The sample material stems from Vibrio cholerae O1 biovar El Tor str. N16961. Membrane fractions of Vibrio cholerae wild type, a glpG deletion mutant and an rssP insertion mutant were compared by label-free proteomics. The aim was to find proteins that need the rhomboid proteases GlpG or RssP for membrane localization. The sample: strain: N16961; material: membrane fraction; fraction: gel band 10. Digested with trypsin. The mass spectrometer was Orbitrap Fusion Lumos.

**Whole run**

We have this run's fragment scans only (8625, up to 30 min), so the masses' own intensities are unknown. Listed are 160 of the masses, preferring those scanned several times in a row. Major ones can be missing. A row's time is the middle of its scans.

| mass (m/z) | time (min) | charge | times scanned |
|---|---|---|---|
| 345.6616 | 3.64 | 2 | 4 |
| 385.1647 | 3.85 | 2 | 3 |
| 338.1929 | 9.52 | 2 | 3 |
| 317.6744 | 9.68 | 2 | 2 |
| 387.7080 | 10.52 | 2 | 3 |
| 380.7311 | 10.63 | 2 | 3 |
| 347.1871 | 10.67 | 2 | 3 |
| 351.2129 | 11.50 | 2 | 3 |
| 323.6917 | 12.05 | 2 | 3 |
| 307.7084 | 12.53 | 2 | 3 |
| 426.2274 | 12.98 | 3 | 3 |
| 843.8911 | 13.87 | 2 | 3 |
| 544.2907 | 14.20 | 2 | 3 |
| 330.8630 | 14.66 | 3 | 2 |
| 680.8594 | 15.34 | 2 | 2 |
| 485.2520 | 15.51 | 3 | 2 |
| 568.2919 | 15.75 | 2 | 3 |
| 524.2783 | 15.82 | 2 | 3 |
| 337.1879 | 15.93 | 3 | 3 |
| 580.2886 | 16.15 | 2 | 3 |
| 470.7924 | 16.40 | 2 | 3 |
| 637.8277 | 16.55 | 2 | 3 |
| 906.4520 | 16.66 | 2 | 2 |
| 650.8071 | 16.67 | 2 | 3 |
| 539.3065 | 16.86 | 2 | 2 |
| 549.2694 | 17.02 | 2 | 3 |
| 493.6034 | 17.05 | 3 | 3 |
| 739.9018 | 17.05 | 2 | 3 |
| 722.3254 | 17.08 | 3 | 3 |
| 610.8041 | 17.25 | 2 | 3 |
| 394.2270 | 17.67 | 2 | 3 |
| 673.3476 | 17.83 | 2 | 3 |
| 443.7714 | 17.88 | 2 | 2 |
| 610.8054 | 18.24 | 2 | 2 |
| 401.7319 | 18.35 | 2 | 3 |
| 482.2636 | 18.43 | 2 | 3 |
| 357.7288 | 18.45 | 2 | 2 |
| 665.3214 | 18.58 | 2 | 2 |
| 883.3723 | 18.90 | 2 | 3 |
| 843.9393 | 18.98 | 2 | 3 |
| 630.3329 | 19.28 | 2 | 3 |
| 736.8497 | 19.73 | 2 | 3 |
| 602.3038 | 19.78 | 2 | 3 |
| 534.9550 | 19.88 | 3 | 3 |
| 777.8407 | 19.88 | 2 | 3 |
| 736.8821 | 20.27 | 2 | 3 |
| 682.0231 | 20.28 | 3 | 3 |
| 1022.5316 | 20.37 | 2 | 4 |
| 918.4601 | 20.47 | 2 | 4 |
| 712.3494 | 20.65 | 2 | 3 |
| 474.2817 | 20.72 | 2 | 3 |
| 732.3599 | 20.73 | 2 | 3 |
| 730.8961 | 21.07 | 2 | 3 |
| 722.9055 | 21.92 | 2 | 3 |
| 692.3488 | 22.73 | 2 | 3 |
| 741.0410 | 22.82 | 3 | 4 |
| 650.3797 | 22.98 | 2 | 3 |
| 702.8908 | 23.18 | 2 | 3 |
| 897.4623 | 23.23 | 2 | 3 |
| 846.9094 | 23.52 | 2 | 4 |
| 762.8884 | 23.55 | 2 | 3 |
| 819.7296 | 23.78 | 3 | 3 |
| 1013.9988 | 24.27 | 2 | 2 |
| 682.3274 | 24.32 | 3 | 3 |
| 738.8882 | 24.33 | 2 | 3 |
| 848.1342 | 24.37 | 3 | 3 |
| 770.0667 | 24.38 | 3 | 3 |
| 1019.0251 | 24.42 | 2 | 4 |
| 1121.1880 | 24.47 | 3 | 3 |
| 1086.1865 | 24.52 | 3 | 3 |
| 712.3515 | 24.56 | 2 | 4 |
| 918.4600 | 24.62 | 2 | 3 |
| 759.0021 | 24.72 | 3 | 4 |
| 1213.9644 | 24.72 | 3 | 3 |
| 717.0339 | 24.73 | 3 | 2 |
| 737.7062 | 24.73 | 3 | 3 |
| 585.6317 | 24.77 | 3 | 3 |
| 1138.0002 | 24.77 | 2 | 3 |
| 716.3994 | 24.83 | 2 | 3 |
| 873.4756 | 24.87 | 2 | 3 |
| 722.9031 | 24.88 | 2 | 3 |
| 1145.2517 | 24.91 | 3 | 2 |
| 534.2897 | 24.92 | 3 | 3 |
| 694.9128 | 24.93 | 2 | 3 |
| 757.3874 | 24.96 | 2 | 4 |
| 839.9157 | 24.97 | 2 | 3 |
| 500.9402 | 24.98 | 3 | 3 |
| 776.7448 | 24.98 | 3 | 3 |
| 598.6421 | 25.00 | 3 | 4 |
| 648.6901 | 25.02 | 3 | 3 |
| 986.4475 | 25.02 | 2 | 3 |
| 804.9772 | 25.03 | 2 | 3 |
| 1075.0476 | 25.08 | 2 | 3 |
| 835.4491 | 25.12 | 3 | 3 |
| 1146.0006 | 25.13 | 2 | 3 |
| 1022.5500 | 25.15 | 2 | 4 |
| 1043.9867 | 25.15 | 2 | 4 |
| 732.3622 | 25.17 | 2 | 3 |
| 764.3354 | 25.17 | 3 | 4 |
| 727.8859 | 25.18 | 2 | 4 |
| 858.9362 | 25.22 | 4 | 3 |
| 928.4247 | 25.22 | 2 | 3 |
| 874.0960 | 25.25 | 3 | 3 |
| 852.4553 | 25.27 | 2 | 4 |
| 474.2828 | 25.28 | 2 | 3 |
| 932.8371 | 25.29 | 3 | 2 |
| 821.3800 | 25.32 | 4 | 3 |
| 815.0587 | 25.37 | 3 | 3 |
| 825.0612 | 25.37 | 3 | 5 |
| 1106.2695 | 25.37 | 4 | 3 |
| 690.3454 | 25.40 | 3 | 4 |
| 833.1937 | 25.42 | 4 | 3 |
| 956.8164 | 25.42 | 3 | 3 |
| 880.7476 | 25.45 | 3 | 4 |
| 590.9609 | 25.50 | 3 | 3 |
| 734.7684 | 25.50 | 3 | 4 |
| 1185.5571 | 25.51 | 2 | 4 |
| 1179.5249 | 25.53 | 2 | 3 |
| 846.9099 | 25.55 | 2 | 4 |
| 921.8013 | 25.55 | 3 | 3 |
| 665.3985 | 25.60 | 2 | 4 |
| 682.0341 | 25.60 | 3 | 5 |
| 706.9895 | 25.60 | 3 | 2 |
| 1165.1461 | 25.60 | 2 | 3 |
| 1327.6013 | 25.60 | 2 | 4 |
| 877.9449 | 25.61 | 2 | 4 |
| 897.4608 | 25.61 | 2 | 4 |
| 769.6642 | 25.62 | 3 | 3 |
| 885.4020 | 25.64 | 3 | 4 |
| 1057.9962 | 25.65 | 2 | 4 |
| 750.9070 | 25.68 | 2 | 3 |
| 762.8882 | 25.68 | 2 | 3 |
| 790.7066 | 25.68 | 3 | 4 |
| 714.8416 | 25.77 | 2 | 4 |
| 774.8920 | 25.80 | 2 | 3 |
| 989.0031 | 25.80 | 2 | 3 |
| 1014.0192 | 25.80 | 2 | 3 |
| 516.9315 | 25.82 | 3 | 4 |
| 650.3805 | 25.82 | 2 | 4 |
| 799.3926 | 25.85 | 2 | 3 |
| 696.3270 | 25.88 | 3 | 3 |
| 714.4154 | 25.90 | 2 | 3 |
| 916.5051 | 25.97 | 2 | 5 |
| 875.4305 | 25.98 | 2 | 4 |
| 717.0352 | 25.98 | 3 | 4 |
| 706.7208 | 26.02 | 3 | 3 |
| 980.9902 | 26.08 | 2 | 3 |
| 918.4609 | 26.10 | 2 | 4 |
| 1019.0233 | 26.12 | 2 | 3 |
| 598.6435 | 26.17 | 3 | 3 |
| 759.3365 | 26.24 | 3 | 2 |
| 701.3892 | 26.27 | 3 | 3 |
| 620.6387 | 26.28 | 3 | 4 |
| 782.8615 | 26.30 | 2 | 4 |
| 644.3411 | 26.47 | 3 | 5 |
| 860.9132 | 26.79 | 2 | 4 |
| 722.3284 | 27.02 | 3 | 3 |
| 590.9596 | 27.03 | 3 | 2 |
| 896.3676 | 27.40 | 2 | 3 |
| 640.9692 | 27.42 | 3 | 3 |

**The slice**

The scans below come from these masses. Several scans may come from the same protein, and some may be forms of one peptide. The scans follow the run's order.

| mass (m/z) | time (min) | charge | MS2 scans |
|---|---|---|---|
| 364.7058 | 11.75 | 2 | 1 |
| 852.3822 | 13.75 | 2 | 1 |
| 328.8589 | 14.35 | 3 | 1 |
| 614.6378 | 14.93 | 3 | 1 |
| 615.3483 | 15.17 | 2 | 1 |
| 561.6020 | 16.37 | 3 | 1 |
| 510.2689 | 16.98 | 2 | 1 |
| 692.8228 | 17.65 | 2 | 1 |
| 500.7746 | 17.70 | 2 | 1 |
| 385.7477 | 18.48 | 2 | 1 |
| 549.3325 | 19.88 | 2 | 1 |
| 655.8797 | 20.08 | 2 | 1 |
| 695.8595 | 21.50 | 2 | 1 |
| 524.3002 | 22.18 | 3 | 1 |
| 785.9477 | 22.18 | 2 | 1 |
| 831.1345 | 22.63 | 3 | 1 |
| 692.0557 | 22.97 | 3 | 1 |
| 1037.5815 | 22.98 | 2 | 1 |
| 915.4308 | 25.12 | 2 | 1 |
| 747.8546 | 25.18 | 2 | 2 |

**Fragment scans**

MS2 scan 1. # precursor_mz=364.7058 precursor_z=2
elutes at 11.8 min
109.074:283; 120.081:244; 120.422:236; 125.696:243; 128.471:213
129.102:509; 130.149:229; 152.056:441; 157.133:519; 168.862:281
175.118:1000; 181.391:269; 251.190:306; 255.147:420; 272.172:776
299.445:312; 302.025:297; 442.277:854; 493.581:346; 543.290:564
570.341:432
Rank 1: ASQGIPR
Posterior probability: 85%
Source protein: MSHA biogenesis protein MshM (VC_0403, H9L4Q2)
Explained peaks: 175.118: y1, 255.147: y2-NH3, 272.172: y2, 442.277: y4, 570.341: y5

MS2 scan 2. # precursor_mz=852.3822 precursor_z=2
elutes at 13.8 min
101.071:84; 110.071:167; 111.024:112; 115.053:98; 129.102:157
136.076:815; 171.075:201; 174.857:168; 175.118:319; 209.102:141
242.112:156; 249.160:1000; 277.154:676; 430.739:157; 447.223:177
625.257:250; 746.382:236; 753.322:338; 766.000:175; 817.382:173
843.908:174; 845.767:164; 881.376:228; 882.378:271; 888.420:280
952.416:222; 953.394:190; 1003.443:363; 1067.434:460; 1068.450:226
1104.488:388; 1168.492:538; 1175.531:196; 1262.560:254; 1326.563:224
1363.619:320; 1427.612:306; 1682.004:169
Rank 1: no reliable match

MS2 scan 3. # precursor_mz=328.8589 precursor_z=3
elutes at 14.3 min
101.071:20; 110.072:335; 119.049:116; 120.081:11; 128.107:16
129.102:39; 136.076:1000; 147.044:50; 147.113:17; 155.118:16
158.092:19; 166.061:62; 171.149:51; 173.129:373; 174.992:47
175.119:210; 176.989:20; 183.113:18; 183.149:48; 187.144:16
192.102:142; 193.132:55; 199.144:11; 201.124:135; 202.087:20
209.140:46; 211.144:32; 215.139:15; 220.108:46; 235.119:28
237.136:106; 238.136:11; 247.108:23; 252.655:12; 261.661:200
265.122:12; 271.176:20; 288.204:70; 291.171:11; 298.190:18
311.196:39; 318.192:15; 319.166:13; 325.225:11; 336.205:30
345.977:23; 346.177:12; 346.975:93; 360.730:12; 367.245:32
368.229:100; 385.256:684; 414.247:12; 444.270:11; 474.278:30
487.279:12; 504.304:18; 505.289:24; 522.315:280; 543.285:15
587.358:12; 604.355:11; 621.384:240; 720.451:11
Rank 1: YTVVHPIR
Posterior probability: 99%
Source protein: Methyl-accepting chemotaxis protein (VC_1248, Q9KSK8)
Explained peaks: 110.072: imm(H), 136.076: imm(Y), 158.092: y1-NH3, 171.149: int. VV-CO, 173.129: int. TV-CO, 175.119: y1, 183.113: int. TV-H2O, 183.149: int. PI-CO, 193.132: y3 2+, 199.144: int. VV, 201.124: int. TV, 209.140: int. VH-CO, 211.144: int. PI, 235.119: int. HP, 237.136: int. VH, 247.108: b2-H2O, 261.661: y4 2+, 271.176: y2-NH3, 288.204: y2, 311.196: y5 2+, 336.205: int. VVH, 346.177: b3-H2O, 360.730: y6 2+, 367.245: y3-H2O, 368.229: y3-NH3, 385.256: y3, 504.304: y4-H2O, 505.289: y4-NH3, 522.315: y4, 604.355: y5-NH3, 621.384: y5, 720.451: y6

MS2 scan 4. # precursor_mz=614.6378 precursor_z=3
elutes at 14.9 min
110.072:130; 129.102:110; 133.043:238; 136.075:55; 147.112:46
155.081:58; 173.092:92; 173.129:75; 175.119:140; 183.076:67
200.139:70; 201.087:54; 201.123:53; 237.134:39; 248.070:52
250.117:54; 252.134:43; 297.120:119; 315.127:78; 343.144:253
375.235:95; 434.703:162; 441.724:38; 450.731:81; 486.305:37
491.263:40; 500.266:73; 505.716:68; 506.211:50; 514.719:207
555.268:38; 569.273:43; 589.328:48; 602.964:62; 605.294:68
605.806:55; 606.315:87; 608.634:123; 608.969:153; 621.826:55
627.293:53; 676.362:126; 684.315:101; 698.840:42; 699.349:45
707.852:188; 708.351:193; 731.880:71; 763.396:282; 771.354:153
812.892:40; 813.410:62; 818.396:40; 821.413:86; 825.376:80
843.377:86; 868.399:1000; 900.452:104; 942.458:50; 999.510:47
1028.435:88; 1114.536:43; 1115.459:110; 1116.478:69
Rank 1: EANLGDKDVHSSVDSIR
Posterior probability: 99%
Source protein: Methyl-accepting chemotaxis protein (VC_1248, Q9KSK8)
Explained peaks: 110.072: imm(H), 173.092: a2, 173.129: int. SI-CO, 175.119: y1, 183.076: b2-H2O, 201.087: b2, 201.123: int. SI, 237.134: int. VH, 297.120: b3-H2O, 315.127: b3, 375.235: y3, 441.724: y8-H2O 2+, 450.731: y8 2+, 491.263: y9-H2O 2+, 500.266: y9 2+, 589.328: y5, 608.634: p-H2O 3+, 608.969: p-NH3 3+, 621.826: y11 2+, 627.293: b12 2+, 676.362: y6, 698.840: y13-H2O 2+, 707.852: y13 2+, 708.351: y13 2+ 13C, 763.396: y7, 812.892: y15-NH3 2+, 821.413: y15 2+, 825.376: b8-H2O, 843.377: b8, 900.452: y8, 942.458: b9, 999.510: y9, 1114.536: y10

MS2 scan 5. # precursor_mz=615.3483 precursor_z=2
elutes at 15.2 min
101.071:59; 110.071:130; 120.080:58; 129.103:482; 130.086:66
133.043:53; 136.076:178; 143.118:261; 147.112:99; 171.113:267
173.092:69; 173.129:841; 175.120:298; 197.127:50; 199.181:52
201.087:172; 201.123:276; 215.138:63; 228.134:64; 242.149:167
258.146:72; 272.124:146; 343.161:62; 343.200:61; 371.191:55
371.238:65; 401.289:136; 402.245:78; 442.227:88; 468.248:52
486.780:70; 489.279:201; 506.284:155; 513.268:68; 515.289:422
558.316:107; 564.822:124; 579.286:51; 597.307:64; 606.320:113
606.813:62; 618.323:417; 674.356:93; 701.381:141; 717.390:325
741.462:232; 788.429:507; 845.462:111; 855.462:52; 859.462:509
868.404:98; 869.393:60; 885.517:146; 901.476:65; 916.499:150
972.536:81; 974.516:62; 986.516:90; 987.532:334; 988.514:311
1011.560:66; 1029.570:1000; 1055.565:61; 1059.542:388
Rank 1: TVGSGSPLKIDR
Posterior probability: 99%
Source protein: Amino acid ABC transporter, periplasmic amino acid-binding protein (VC_1362, Q9KS97)
Explained peaks: 173.129: a2, 175.120: y1, 201.123: b2, 258.146: b3, 371.238: y6 2+, 486.780: y9 2+, 506.284: y10-H2O 2+, 515.289: y10 2+, 564.822: y11 2+, 741.462: y6, 885.517: y8, 972.536: y9, 1011.560: y10-H2O, 1029.570: y10, 1055.565: b11

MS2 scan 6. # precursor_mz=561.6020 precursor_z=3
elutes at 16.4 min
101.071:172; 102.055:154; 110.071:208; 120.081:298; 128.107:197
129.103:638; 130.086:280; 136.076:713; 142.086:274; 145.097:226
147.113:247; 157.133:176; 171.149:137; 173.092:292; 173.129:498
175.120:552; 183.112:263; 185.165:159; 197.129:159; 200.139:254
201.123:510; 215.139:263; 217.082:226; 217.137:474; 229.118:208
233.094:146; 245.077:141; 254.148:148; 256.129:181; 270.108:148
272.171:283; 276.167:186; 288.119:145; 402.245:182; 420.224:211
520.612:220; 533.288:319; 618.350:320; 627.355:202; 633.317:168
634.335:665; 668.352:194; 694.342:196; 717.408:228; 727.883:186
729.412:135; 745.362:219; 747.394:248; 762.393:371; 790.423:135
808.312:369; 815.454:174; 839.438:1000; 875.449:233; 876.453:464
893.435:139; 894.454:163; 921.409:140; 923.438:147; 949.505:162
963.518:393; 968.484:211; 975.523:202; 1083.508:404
Rank 1: THHSTDEIQTMINR
Posterior probability: 90%
Source protein: Methyl-accepting chemotaxis protein (VC_1248, Q9KSK8)
Explained peaks: 101.071: imm(Q), 102.055: imm(E), 110.071: imm(H), 175.120: y1, 402.245: y3, 533.288: y4, 634.335: y5, 745.362: y6-NH3, 762.393: y6, 808.312: b7, 921.409: b8

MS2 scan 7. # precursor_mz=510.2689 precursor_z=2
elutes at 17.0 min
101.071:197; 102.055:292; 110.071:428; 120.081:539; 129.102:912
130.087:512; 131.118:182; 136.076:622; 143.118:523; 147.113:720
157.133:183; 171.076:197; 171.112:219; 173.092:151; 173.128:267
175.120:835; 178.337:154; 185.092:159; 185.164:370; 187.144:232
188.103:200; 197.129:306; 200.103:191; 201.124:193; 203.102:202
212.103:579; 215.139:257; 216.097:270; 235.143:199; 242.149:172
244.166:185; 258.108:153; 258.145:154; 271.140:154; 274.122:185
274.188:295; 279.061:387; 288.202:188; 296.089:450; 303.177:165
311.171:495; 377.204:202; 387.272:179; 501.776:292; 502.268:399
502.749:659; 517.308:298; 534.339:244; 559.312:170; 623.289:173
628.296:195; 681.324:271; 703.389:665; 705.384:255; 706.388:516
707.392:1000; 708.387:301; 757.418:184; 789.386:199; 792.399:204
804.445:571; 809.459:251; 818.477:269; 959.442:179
Rank 1: NTTWTLQR
Posterior probability: 90%
Source protein: Amino acid ABC transporter, periplasmic amino acid-binding protein (VC_1362, Q9KS97)
Explained peaks: 101.071: imm(Q), 175.120: y1, 188.103: a2, 216.097: b2, 303.177: y2, 517.308: y4, 703.389: y5, 804.445: y6

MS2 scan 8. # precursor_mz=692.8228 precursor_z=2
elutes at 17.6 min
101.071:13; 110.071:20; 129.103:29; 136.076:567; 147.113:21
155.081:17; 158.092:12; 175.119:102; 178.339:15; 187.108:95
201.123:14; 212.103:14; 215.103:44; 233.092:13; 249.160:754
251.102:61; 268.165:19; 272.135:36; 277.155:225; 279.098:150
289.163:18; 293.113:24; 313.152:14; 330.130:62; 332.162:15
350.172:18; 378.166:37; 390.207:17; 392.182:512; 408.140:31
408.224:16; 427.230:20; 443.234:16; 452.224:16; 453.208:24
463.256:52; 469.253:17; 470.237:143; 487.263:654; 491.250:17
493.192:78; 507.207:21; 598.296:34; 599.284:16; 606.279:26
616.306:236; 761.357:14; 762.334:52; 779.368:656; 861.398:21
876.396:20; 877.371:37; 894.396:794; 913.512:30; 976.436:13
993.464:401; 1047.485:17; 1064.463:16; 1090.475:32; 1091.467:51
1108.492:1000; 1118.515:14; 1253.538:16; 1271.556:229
Rank 1: IYDVDYEPTNR
Posterior probability: 99%
Source protein: Membrane-bound lytic murein transglycosylase C (VC_0450, Q9KUR5)
Explained peaks: 136.076: imm(Y), 158.092: y1-NH3, 175.119: y1, 187.108: int. DV-CO, 215.103: int. DV, 249.160: a2, 251.102: int. YD-CO, 272.135: y2-NH3, 277.155: b2, 279.098: int. YD, 289.163: y2, 293.113: int. YE, 313.152: int. PTN, 330.130: int. DVD, 378.166: int. YDV, 390.207: y3, 392.182: b3, 408.140: int. DYE, 463.256: a4, 469.253: y4-H2O, 470.237: y4-NH3, 487.263: y4, 491.250: b4, 493.192: int. YDVD, 507.207: int. VDYE, 598.296: y5-H2O, 599.284: y5-NH3, 606.279: b5, 616.306: y5, 761.357: y6-H2O, 779.368: y6, 877.371: y7-NH3, 894.396: y7, 976.436: y8-NH3, 993.464: y8, 1090.475: y9-H2O, 1091.467: y9-NH3, 1108.492: y9, 1253.538: y10-H2O, 1271.556: y10

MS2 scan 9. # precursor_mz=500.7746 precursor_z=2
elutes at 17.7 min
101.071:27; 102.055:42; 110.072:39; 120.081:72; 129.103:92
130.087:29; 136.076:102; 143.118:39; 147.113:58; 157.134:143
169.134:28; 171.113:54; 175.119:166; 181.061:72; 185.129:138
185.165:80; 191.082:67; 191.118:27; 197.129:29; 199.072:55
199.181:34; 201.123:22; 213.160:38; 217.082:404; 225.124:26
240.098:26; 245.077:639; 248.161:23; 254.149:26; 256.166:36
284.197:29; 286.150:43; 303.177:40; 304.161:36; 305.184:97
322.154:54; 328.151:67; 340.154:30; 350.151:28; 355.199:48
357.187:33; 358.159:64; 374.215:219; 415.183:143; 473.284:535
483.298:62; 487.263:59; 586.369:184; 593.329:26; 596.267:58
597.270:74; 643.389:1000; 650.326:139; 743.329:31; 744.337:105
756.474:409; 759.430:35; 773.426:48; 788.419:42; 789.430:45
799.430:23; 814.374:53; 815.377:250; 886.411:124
Rank 1: DELGIVAQR
Posterior probability: 99%
Source protein: Methyl-accepting chemotaxis protein (VC_1248, Q9KSK8)
Explained peaks: 101.071: imm(Q), 102.055: imm(E), 143.118: int. LG-CO, 171.113: int. LG, 175.119: y1, 185.165: int. IV-CO, 213.160: int. IV, 217.082: a2, 245.077: b2, 284.197: int. LGI, 286.150: y2-NH3, 303.177: y2, 340.154: b3-H2O, 357.187: y3-NH3, 358.159: b3, 374.215: y3, 415.183: b4, 473.284: y4, 586.369: y5, 643.389: y6, 756.474: y7

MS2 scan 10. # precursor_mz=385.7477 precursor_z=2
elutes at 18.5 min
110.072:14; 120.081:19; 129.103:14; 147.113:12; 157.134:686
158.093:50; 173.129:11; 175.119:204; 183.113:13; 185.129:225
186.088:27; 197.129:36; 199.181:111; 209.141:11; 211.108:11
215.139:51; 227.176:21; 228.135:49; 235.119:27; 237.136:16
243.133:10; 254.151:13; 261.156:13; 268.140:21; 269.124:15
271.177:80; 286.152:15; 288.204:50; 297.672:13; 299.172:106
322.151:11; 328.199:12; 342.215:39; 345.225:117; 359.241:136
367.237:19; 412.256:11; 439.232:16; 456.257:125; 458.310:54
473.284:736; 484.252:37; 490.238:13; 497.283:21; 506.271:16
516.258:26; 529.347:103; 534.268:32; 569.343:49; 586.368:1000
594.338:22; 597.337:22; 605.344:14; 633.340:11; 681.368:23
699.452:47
Rank 1: ALINALR
Posterior probability: 99%
Source protein: Methyl-accepting chemotaxis protein (VC_1248, Q9KSK8)
Explained peaks: 157.134: a2, 158.093: y1-NH3, 175.119: y1, 185.129: b2, 186.088: int. NA, 199.181: int. LI-CO, 227.176: int. LI, 228.135: int. IN, 271.177: y2-NH3, 288.204: y2, 299.172: int. INA, 342.215: y3-NH3, 359.241: y3, 412.256: b4, 456.257: y4-NH3, 473.284: y4, 569.343: y5-NH3, 586.368: y5, 699.452: y6
Likely also present: ERFTVLISPHVNK (4+), giving 147.113: y1, 261.156: y2, 286.152: b2, 497.283: y4, 534.268: b4, 594.338: y5, 633.340: b5, 681.368: y6

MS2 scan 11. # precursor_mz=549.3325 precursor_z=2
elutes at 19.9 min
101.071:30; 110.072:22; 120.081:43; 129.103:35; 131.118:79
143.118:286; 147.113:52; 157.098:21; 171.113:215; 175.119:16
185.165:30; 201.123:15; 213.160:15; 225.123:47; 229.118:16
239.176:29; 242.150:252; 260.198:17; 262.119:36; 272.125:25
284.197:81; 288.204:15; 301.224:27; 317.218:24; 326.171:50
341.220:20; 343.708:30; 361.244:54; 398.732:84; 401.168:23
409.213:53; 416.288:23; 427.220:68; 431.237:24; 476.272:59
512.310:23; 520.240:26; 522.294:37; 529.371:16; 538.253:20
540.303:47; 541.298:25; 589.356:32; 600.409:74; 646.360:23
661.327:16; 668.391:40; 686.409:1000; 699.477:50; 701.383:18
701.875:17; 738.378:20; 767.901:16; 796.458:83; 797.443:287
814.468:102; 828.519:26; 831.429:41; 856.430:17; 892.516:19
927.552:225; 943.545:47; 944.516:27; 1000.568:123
Rank 1: AVIQPLDTIK
Posterior probability: 99%
Source protein: Methyl-accepting chemotaxis protein (VC_1248, Q9KSK8)
Explained peaks: 101.071: imm(Q), 129.103: y1-H2O, 143.118: a2, 147.113: y1, 171.113: b2, 185.165: int. VI-CO, 201.123: int. LD-CO, 213.160: int. VI, 229.118: int. LD, 242.150: int. IQ, 260.198: y2, 284.197: b3, 326.171: int. PLD, 341.220: int. VIQ, 343.708: y6 2+, 361.244: y3, 398.732: y7-H2O 2+, 427.220: int. PLDT, 476.272: y4, 540.303: int. PLDTI, 589.356: y5, 686.409: y6, 796.458: y7-H2O, 797.443: y7-NH3, 814.468: y7, 927.552: y8
Likely also present: VGDEVAIVGIK (2+), giving 157.098: b2, 272.125: b3, 317.218: y3, 401.168: b4, 416.288: y4, 529.371: y5, 600.409: y6, 699.477: y7, 828.519: y8, 943.545: y9, 1000.568: y10

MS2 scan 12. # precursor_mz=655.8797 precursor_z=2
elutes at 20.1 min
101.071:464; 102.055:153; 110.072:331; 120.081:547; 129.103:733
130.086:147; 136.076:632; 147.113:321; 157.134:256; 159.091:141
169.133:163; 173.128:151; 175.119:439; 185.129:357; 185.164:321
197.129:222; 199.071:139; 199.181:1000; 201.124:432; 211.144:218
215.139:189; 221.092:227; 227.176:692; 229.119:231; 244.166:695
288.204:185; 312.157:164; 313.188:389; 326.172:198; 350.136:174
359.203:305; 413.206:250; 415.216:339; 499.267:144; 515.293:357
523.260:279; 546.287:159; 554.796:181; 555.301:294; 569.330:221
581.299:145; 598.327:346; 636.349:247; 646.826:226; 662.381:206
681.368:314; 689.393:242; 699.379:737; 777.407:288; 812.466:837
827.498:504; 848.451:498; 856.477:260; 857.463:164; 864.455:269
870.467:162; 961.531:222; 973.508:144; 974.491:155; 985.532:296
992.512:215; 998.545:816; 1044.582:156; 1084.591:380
Rank 1: IIVETVSPIDPK
Posterior probability: 50%
Competing matches: ILVETVSPIDPK (50%)
Source protein: Membrane-bound lytic murein transglycosylase C (VC_0450, Q9KUR5)
Explained peaks (best match): 102.055: imm(E), 129.103: y1-H2O, 130.086: y1-NH3, 147.113: y1, 199.181: a2, 227.176: b2, 244.166: y2, 569.330: y5, 856.477: y8, 1084.591: y10

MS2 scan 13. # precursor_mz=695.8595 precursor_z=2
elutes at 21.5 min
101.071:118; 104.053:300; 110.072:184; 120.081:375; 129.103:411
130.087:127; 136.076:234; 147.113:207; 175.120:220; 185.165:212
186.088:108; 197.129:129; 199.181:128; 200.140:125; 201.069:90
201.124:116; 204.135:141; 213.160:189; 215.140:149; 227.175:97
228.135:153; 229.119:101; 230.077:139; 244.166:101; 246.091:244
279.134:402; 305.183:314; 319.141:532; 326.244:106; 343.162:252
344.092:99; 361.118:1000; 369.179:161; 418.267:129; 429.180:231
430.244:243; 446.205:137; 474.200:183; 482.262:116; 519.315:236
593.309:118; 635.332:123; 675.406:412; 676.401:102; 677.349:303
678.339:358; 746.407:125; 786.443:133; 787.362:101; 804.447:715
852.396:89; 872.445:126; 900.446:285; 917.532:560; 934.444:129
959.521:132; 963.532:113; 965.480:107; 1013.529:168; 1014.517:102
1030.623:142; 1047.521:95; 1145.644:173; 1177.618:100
Rank 1: MNDLIEGVTITGK
Posterior probability: 90%
Explained peaks: 104.053: imm(M), 129.103: y1-H2O, 130.087: y1-NH3, 147.113: y1, 204.135: y2, 246.091: b2, 305.183: y3, 343.162: int. NDL, 344.092: b3-NH3, 361.118: b3, 418.267: y4, 446.205: a4, 474.200: b4, 519.315: y5, 675.406: y7, 786.443: y8-H2O, 804.447: y8, 917.532: y9, 1030.623: y10, 1145.644: y11
Likely also present: DRIEDASLILNVGDKVEAK (3+), giving 746.407: y7, 787.362: b7, 900.446: b8, 959.521: y9, 1013.529: b9

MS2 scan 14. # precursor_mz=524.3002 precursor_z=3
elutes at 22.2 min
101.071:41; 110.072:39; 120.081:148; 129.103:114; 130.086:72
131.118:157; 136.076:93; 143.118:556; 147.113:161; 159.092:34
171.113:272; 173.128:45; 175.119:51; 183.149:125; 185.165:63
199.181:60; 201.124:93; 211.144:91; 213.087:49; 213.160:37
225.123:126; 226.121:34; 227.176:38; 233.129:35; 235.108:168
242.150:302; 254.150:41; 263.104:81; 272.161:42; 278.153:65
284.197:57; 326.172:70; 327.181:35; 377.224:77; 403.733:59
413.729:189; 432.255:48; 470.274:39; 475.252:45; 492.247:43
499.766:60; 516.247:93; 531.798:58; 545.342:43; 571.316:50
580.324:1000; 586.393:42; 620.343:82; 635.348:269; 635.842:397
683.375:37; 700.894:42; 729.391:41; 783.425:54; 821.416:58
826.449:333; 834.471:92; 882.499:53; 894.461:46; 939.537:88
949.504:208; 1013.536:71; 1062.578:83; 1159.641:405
Compared with scan 11, this peptide measures about 473.23 Da heavier. Recurring here: that scan's b2, b3 and y1. Shifted by that mass, divided by the ion's charge: that scan's y3 to 834.471 (y7 here), y4 to 949.504 (y8 here), y5 to 1062.578 (y9 here), y6 to 1159.641 (y10 here), y6 2+ to 580.324 (y10 2+ here).
Rank 1: AVIQPLDTIKDVMK
Posterior probability: 99%
Source protein: Methyl-accepting chemotaxis protein (VC_1248, Q9KSK8)
Explained peaks: 101.071: imm(Q), 129.103: y1-H2O, 130.086: y1-NH3, 143.118: a2, 147.113: y1, 171.113: b2, 183.149: int. PL-CO, 185.165: int. VI-CO, 211.144: int. PL, 213.160: int. VI, 242.150: int. IQ, 278.153: y2, 284.197: b3, 326.172: int. PLD, 377.224: y3, 475.252: y8 2+, 492.247: y4, 531.798: y9 2+, 571.316: y10-H2O 2+, 580.324: y10 2+, 620.343: y5, 635.348: y11-H2O 2+, 635.842: y11-NH3 2+, 700.894: y12 2+, 834.471: y7, 949.504: y8, 1062.578: y9, 1159.641: y10

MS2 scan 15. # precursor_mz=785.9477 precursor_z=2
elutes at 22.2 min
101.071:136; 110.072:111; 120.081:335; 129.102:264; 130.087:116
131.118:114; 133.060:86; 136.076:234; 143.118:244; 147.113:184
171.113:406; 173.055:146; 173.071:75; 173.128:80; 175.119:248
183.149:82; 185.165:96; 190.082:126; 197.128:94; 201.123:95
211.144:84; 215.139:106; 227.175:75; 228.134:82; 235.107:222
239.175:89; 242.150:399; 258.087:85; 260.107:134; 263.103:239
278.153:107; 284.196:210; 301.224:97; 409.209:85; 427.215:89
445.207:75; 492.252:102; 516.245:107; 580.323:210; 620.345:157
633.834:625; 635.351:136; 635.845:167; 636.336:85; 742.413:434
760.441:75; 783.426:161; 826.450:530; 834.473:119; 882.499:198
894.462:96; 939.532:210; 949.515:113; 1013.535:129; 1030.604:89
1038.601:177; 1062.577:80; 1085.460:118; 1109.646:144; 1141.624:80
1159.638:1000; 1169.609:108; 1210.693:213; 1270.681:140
Same neutral mass as scan 14, in a different charge state and at about the same time. Recurring here: scan 14's y2, y4, y5, y7, y8, y9, y10 and y10 2+.
Rank 1: AVIQPLDTIKDVMK
Posterior probability: 99%
Source protein: Methyl-accepting chemotaxis protein (VC_1248, Q9KSK8)
Explained peaks: 101.071: imm(Q), 129.102: y1-H2O, 130.087: y1-NH3, 143.118: a2, 147.113: y1, 171.113: b2, 278.153: y2, 284.196: b3, 492.252: y4, 580.323: y10 2+, 620.345: y5, 635.351: y11-H2O 2+, 635.845: y11-NH3 2+, 834.473: y7, 949.515: y8, 1062.577: y9, 1141.624: y10-H2O, 1159.638: y10, 1270.681: y11-NH3

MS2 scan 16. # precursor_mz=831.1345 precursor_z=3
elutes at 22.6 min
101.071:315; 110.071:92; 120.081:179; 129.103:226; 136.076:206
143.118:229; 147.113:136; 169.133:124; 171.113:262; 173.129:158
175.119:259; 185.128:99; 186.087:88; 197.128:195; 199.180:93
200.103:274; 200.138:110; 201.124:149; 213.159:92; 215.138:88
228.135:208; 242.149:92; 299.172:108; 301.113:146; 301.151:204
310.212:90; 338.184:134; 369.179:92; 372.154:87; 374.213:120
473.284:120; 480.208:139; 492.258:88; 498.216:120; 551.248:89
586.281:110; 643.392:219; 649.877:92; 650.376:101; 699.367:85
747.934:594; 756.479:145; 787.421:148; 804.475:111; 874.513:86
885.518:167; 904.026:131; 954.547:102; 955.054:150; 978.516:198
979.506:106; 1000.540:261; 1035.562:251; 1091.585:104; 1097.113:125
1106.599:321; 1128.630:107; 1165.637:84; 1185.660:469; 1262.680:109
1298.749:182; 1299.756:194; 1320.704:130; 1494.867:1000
Relative to scan 9, the neutral mass is about 1490.85 Da heavier. Shared peaks include scan 9's y1, y3, y4, y6 and y7.
Rank 1: VAQGDLTAQIPVLGKDELGIVAQR
Posterior probability: 99%
Source protein: Methyl-accepting chemotaxis protein (VC_1248, Q9KSK8)
Explained peaks: 101.071: imm(Q), 143.118: a2, 169.133: int. PV-CO, 171.113: b2, 175.119: y1, 186.087: int. QG, 197.128: int. PV, 200.103: int. AQ, 213.159: int. VL, 215.138: int. LT, 242.149: int. QI, 299.172: b3, 301.113: int. QGD, 301.151: int. TAQ, 310.212: int. IPV, 338.184: b4-H2O, 372.154: int. AQGD, 374.213: y3, 473.284: y4, 492.258: y9-NH3 2+, 643.392: y6, 649.877: y12 2+, 650.376: y12 2+ 13C, 747.934: y14 2+, 756.479: y7, 804.475: y15 2+, 885.518: y8, 904.026: y17 2+, 954.547: y18 2+, 955.054: y18 2+ 13C, 979.506: b10-H2O, 1000.540: y9, 1097.113: y21 2+, 1128.630: y10, 1185.660: y11, 1298.749: y12, 1299.756: y12 13C, 1494.867: y14

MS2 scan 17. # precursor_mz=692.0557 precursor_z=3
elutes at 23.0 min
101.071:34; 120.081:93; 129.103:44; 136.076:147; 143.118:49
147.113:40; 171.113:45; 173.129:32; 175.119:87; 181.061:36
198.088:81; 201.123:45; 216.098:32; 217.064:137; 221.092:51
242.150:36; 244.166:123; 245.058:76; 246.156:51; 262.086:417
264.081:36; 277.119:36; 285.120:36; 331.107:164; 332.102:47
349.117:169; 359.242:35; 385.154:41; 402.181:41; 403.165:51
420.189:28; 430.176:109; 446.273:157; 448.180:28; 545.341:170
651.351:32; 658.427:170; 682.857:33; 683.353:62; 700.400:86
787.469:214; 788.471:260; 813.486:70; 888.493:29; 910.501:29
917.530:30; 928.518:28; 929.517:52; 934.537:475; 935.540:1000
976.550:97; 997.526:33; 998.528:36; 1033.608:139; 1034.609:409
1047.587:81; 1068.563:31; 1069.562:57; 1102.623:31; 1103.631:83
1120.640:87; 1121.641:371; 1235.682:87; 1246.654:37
Rank 1: AVIQSTLSQVAYLNQTLPK
Posterior probability: 90%
Source protein: Methyl-accepting chemotaxis protein (VC_1248, Q9KSK8)
Explained peaks: 101.071: imm(Q), 129.103: y1-H2O, 136.076: imm(Y), 143.118: a2, 147.113: y1, 171.113: b2, 244.166: y2, 700.400: y6, 813.486: y7, 910.501: b9-H2O, 928.518: b9, 976.550: y8, 1047.587: y9
Likely also present: M[Oxidation]NSVFEIVSLAR (2+), giving 175.119: y1, 246.156: y2, 262.086: b2, 349.117: b3, 359.242: y3, 446.273: y4, 545.341: y5, 658.427: y6, 787.469: y7, 934.537: y8, 1033.608: y9, 1120.640: y10

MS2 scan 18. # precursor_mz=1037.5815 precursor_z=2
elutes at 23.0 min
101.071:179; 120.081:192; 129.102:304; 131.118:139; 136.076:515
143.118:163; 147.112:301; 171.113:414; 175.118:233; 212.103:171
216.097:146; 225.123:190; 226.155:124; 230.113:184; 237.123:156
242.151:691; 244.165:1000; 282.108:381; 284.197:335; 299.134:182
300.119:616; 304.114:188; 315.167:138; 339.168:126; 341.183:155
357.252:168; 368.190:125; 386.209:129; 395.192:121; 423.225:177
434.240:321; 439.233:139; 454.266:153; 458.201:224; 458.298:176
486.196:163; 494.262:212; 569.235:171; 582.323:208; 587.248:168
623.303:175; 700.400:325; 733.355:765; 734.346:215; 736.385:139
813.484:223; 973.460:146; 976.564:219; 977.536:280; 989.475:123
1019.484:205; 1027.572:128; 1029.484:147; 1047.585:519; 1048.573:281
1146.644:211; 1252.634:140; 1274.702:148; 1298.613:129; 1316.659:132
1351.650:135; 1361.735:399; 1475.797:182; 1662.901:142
Same neutral mass as scan 17, at another charge and at about the same time. The peaks in common include that scan's b2, y1, y2, y6, y7 and y9.
Rank 1: AVIQSTLSQVAYLNQTLPK
Posterior probability: 99%
Source protein: Methyl-accepting chemotaxis protein (VC_1248, Q9KSK8)
Explained peaks: 101.071: imm(Q), 129.102: y1-H2O, 136.076: imm(Y), 143.118: a2, 147.112: y1, 171.113: b2, 226.155: y2-H2O, 244.165: y2, 284.197: b3, 315.167: int. SQV, 357.252: y3, 458.298: y4, 582.323: b6-H2O, 700.400: y6, 813.484: y7, 1027.572: b10, 1047.585: y9, 1146.644: y10, 1274.702: y11, 1361.735: y12, 1662.901: y15

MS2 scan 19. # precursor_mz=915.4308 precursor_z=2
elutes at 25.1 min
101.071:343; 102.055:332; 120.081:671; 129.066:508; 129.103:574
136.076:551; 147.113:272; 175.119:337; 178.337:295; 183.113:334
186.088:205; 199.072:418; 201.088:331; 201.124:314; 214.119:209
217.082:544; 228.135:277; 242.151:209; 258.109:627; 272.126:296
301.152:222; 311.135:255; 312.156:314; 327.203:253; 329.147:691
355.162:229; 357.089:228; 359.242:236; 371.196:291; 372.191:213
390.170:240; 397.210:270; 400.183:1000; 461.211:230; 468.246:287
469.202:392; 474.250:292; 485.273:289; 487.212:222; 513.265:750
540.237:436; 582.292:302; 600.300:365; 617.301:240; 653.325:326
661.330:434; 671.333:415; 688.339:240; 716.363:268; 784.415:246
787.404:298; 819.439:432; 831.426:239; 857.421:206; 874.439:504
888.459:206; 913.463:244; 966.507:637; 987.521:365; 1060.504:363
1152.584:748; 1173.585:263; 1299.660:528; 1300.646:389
Rank 1: DTEGQFWFTMIDLAR
Posterior probability: 99%
Source protein: Methyl-accepting chemotaxis protein (VC_1248, Q9KSK8)
Explained peaks: 101.071: imm(Q), 102.055: imm(E), 120.081: imm(F), 175.119: y1, 199.072: b2-H2O, 217.082: b2, 359.242: y3, 819.439: y7, 966.507: y8, 1152.584: y9, 1299.660: y10

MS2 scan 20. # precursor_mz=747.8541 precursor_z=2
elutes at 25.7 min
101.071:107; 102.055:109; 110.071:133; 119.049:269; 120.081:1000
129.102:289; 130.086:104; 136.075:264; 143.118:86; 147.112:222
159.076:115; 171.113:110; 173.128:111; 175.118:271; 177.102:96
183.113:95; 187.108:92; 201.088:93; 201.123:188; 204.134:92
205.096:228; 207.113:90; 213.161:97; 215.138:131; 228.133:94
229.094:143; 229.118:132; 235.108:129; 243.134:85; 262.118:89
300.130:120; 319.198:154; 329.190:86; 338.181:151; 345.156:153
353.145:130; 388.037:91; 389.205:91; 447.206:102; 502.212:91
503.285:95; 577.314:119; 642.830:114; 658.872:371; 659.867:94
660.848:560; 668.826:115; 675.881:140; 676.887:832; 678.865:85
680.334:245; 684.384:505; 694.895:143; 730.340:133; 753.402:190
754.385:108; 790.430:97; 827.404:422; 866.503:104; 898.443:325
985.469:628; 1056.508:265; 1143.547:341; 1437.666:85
Rank 1: FGFSASAFGGVEYR
Posterior probability: 99%
Source protein: Outer membrane protein beta-barrel domain-containing protein (VC_2011, Q9KQI7)
Explained peaks: 102.055: imm(E), 120.081: imm(F), 136.075: imm(Y), 175.118: y1, 177.102: a2, 205.096: b2, 262.118: int. FGG, 338.181: y2, 680.334: y6, 827.404: y7, 898.443: y8, 985.469: y9, 1056.508: y10, 1143.547: y11

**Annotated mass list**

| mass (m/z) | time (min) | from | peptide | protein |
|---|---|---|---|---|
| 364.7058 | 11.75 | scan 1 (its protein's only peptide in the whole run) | ASQGIPR | MSHA biogenesis protein MshM (H9L4Q2) (rests on one peptide) |
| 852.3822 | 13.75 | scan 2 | no label | - |
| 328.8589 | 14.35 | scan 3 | YTVVHPIR | Methyl-accepting chemotaxis protein (Q9KSK8) |
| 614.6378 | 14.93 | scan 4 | EANLGDKDVHSSVDSIR | Methyl-accepting chemotaxis protein (Q9KSK8) |
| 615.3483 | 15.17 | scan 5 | TVGSGSPLKIDR | Amino acid ABC transporter, periplasmic amino acid-binding protein (Q9KS97) |
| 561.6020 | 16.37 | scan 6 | THHSTDEIQTMINR | Methyl-accepting chemotaxis protein (Q9KSK8) |
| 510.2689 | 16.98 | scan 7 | NTTWTLQR | Amino acid ABC transporter, periplasmic amino acid-binding protein (Q9KS97) |
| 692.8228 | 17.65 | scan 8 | IYDVDYEPTNR | Membrane-bound lytic murein transglycosylase C (Q9KUR5) |
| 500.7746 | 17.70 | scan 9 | DELGIVAQR | Methyl-accepting chemotaxis protein (Q9KSK8) |
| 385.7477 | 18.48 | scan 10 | ALINALR | Methyl-accepting chemotaxis protein (Q9KSK8) |
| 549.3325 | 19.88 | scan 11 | AVIQPLDTIK | Methyl-accepting chemotaxis protein (Q9KSK8) |
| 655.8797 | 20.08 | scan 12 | IIVETVSPIDPK (I or L uncertain) | Membrane-bound lytic murein transglycosylase C (Q9KUR5) |
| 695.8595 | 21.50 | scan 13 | MNDLIEGVTITGK | - |
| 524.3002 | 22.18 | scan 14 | AVIQPLDTIKDVMK | Methyl-accepting chemotaxis protein (Q9KSK8) |
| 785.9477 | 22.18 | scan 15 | AVIQPLDTIKDVMK | Methyl-accepting chemotaxis protein (Q9KSK8) |
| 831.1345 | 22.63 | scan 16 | VAQGDLTAQIPVLGKDELGIVAQR | Methyl-accepting chemotaxis protein (Q9KSK8) |
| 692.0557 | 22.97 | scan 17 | AVIQSTLSQVAYLNQTLPK | Methyl-accepting chemotaxis protein (Q9KSK8) |
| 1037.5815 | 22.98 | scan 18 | AVIQSTLSQVAYLNQTLPK | Methyl-accepting chemotaxis protein (Q9KSK8) |
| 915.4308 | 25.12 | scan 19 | DTEGQFWFTMIDLAR | Methyl-accepting chemotaxis protein (Q9KSK8) |
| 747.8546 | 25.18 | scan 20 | FGFSASAFGGVEYR | Outer membrane protein beta-barrel domain-containing protein (Q9KQI7) |

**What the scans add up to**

- Scans 3, 4, 6, 9, 10, 11, 14, 15, 16, 17, 18 and 19: 10 peptides of Methyl-accepting chemotaxis protein (VC_1248, Q9KSK8). These scans cover residues 49-67, 76-82, 97-104, 118-132, 208-221, 223-246, 327-343 and 415-428 of its 536 residues.
- Scans 5 and 7: 2 peptides of Amino acid ABC transporter, periplasmic amino acid-binding protein (VC_1362, Q9KS97). These scans cover residues 106-113 and 313-324 of its 342 residues.
- Scans 8 and 12: 2 peptides of Membrane-bound lytic murein transglycosylase C (VC_0450, Q9KUR5). These scans cover residues 45-55 and 122-133 of its 396 residues.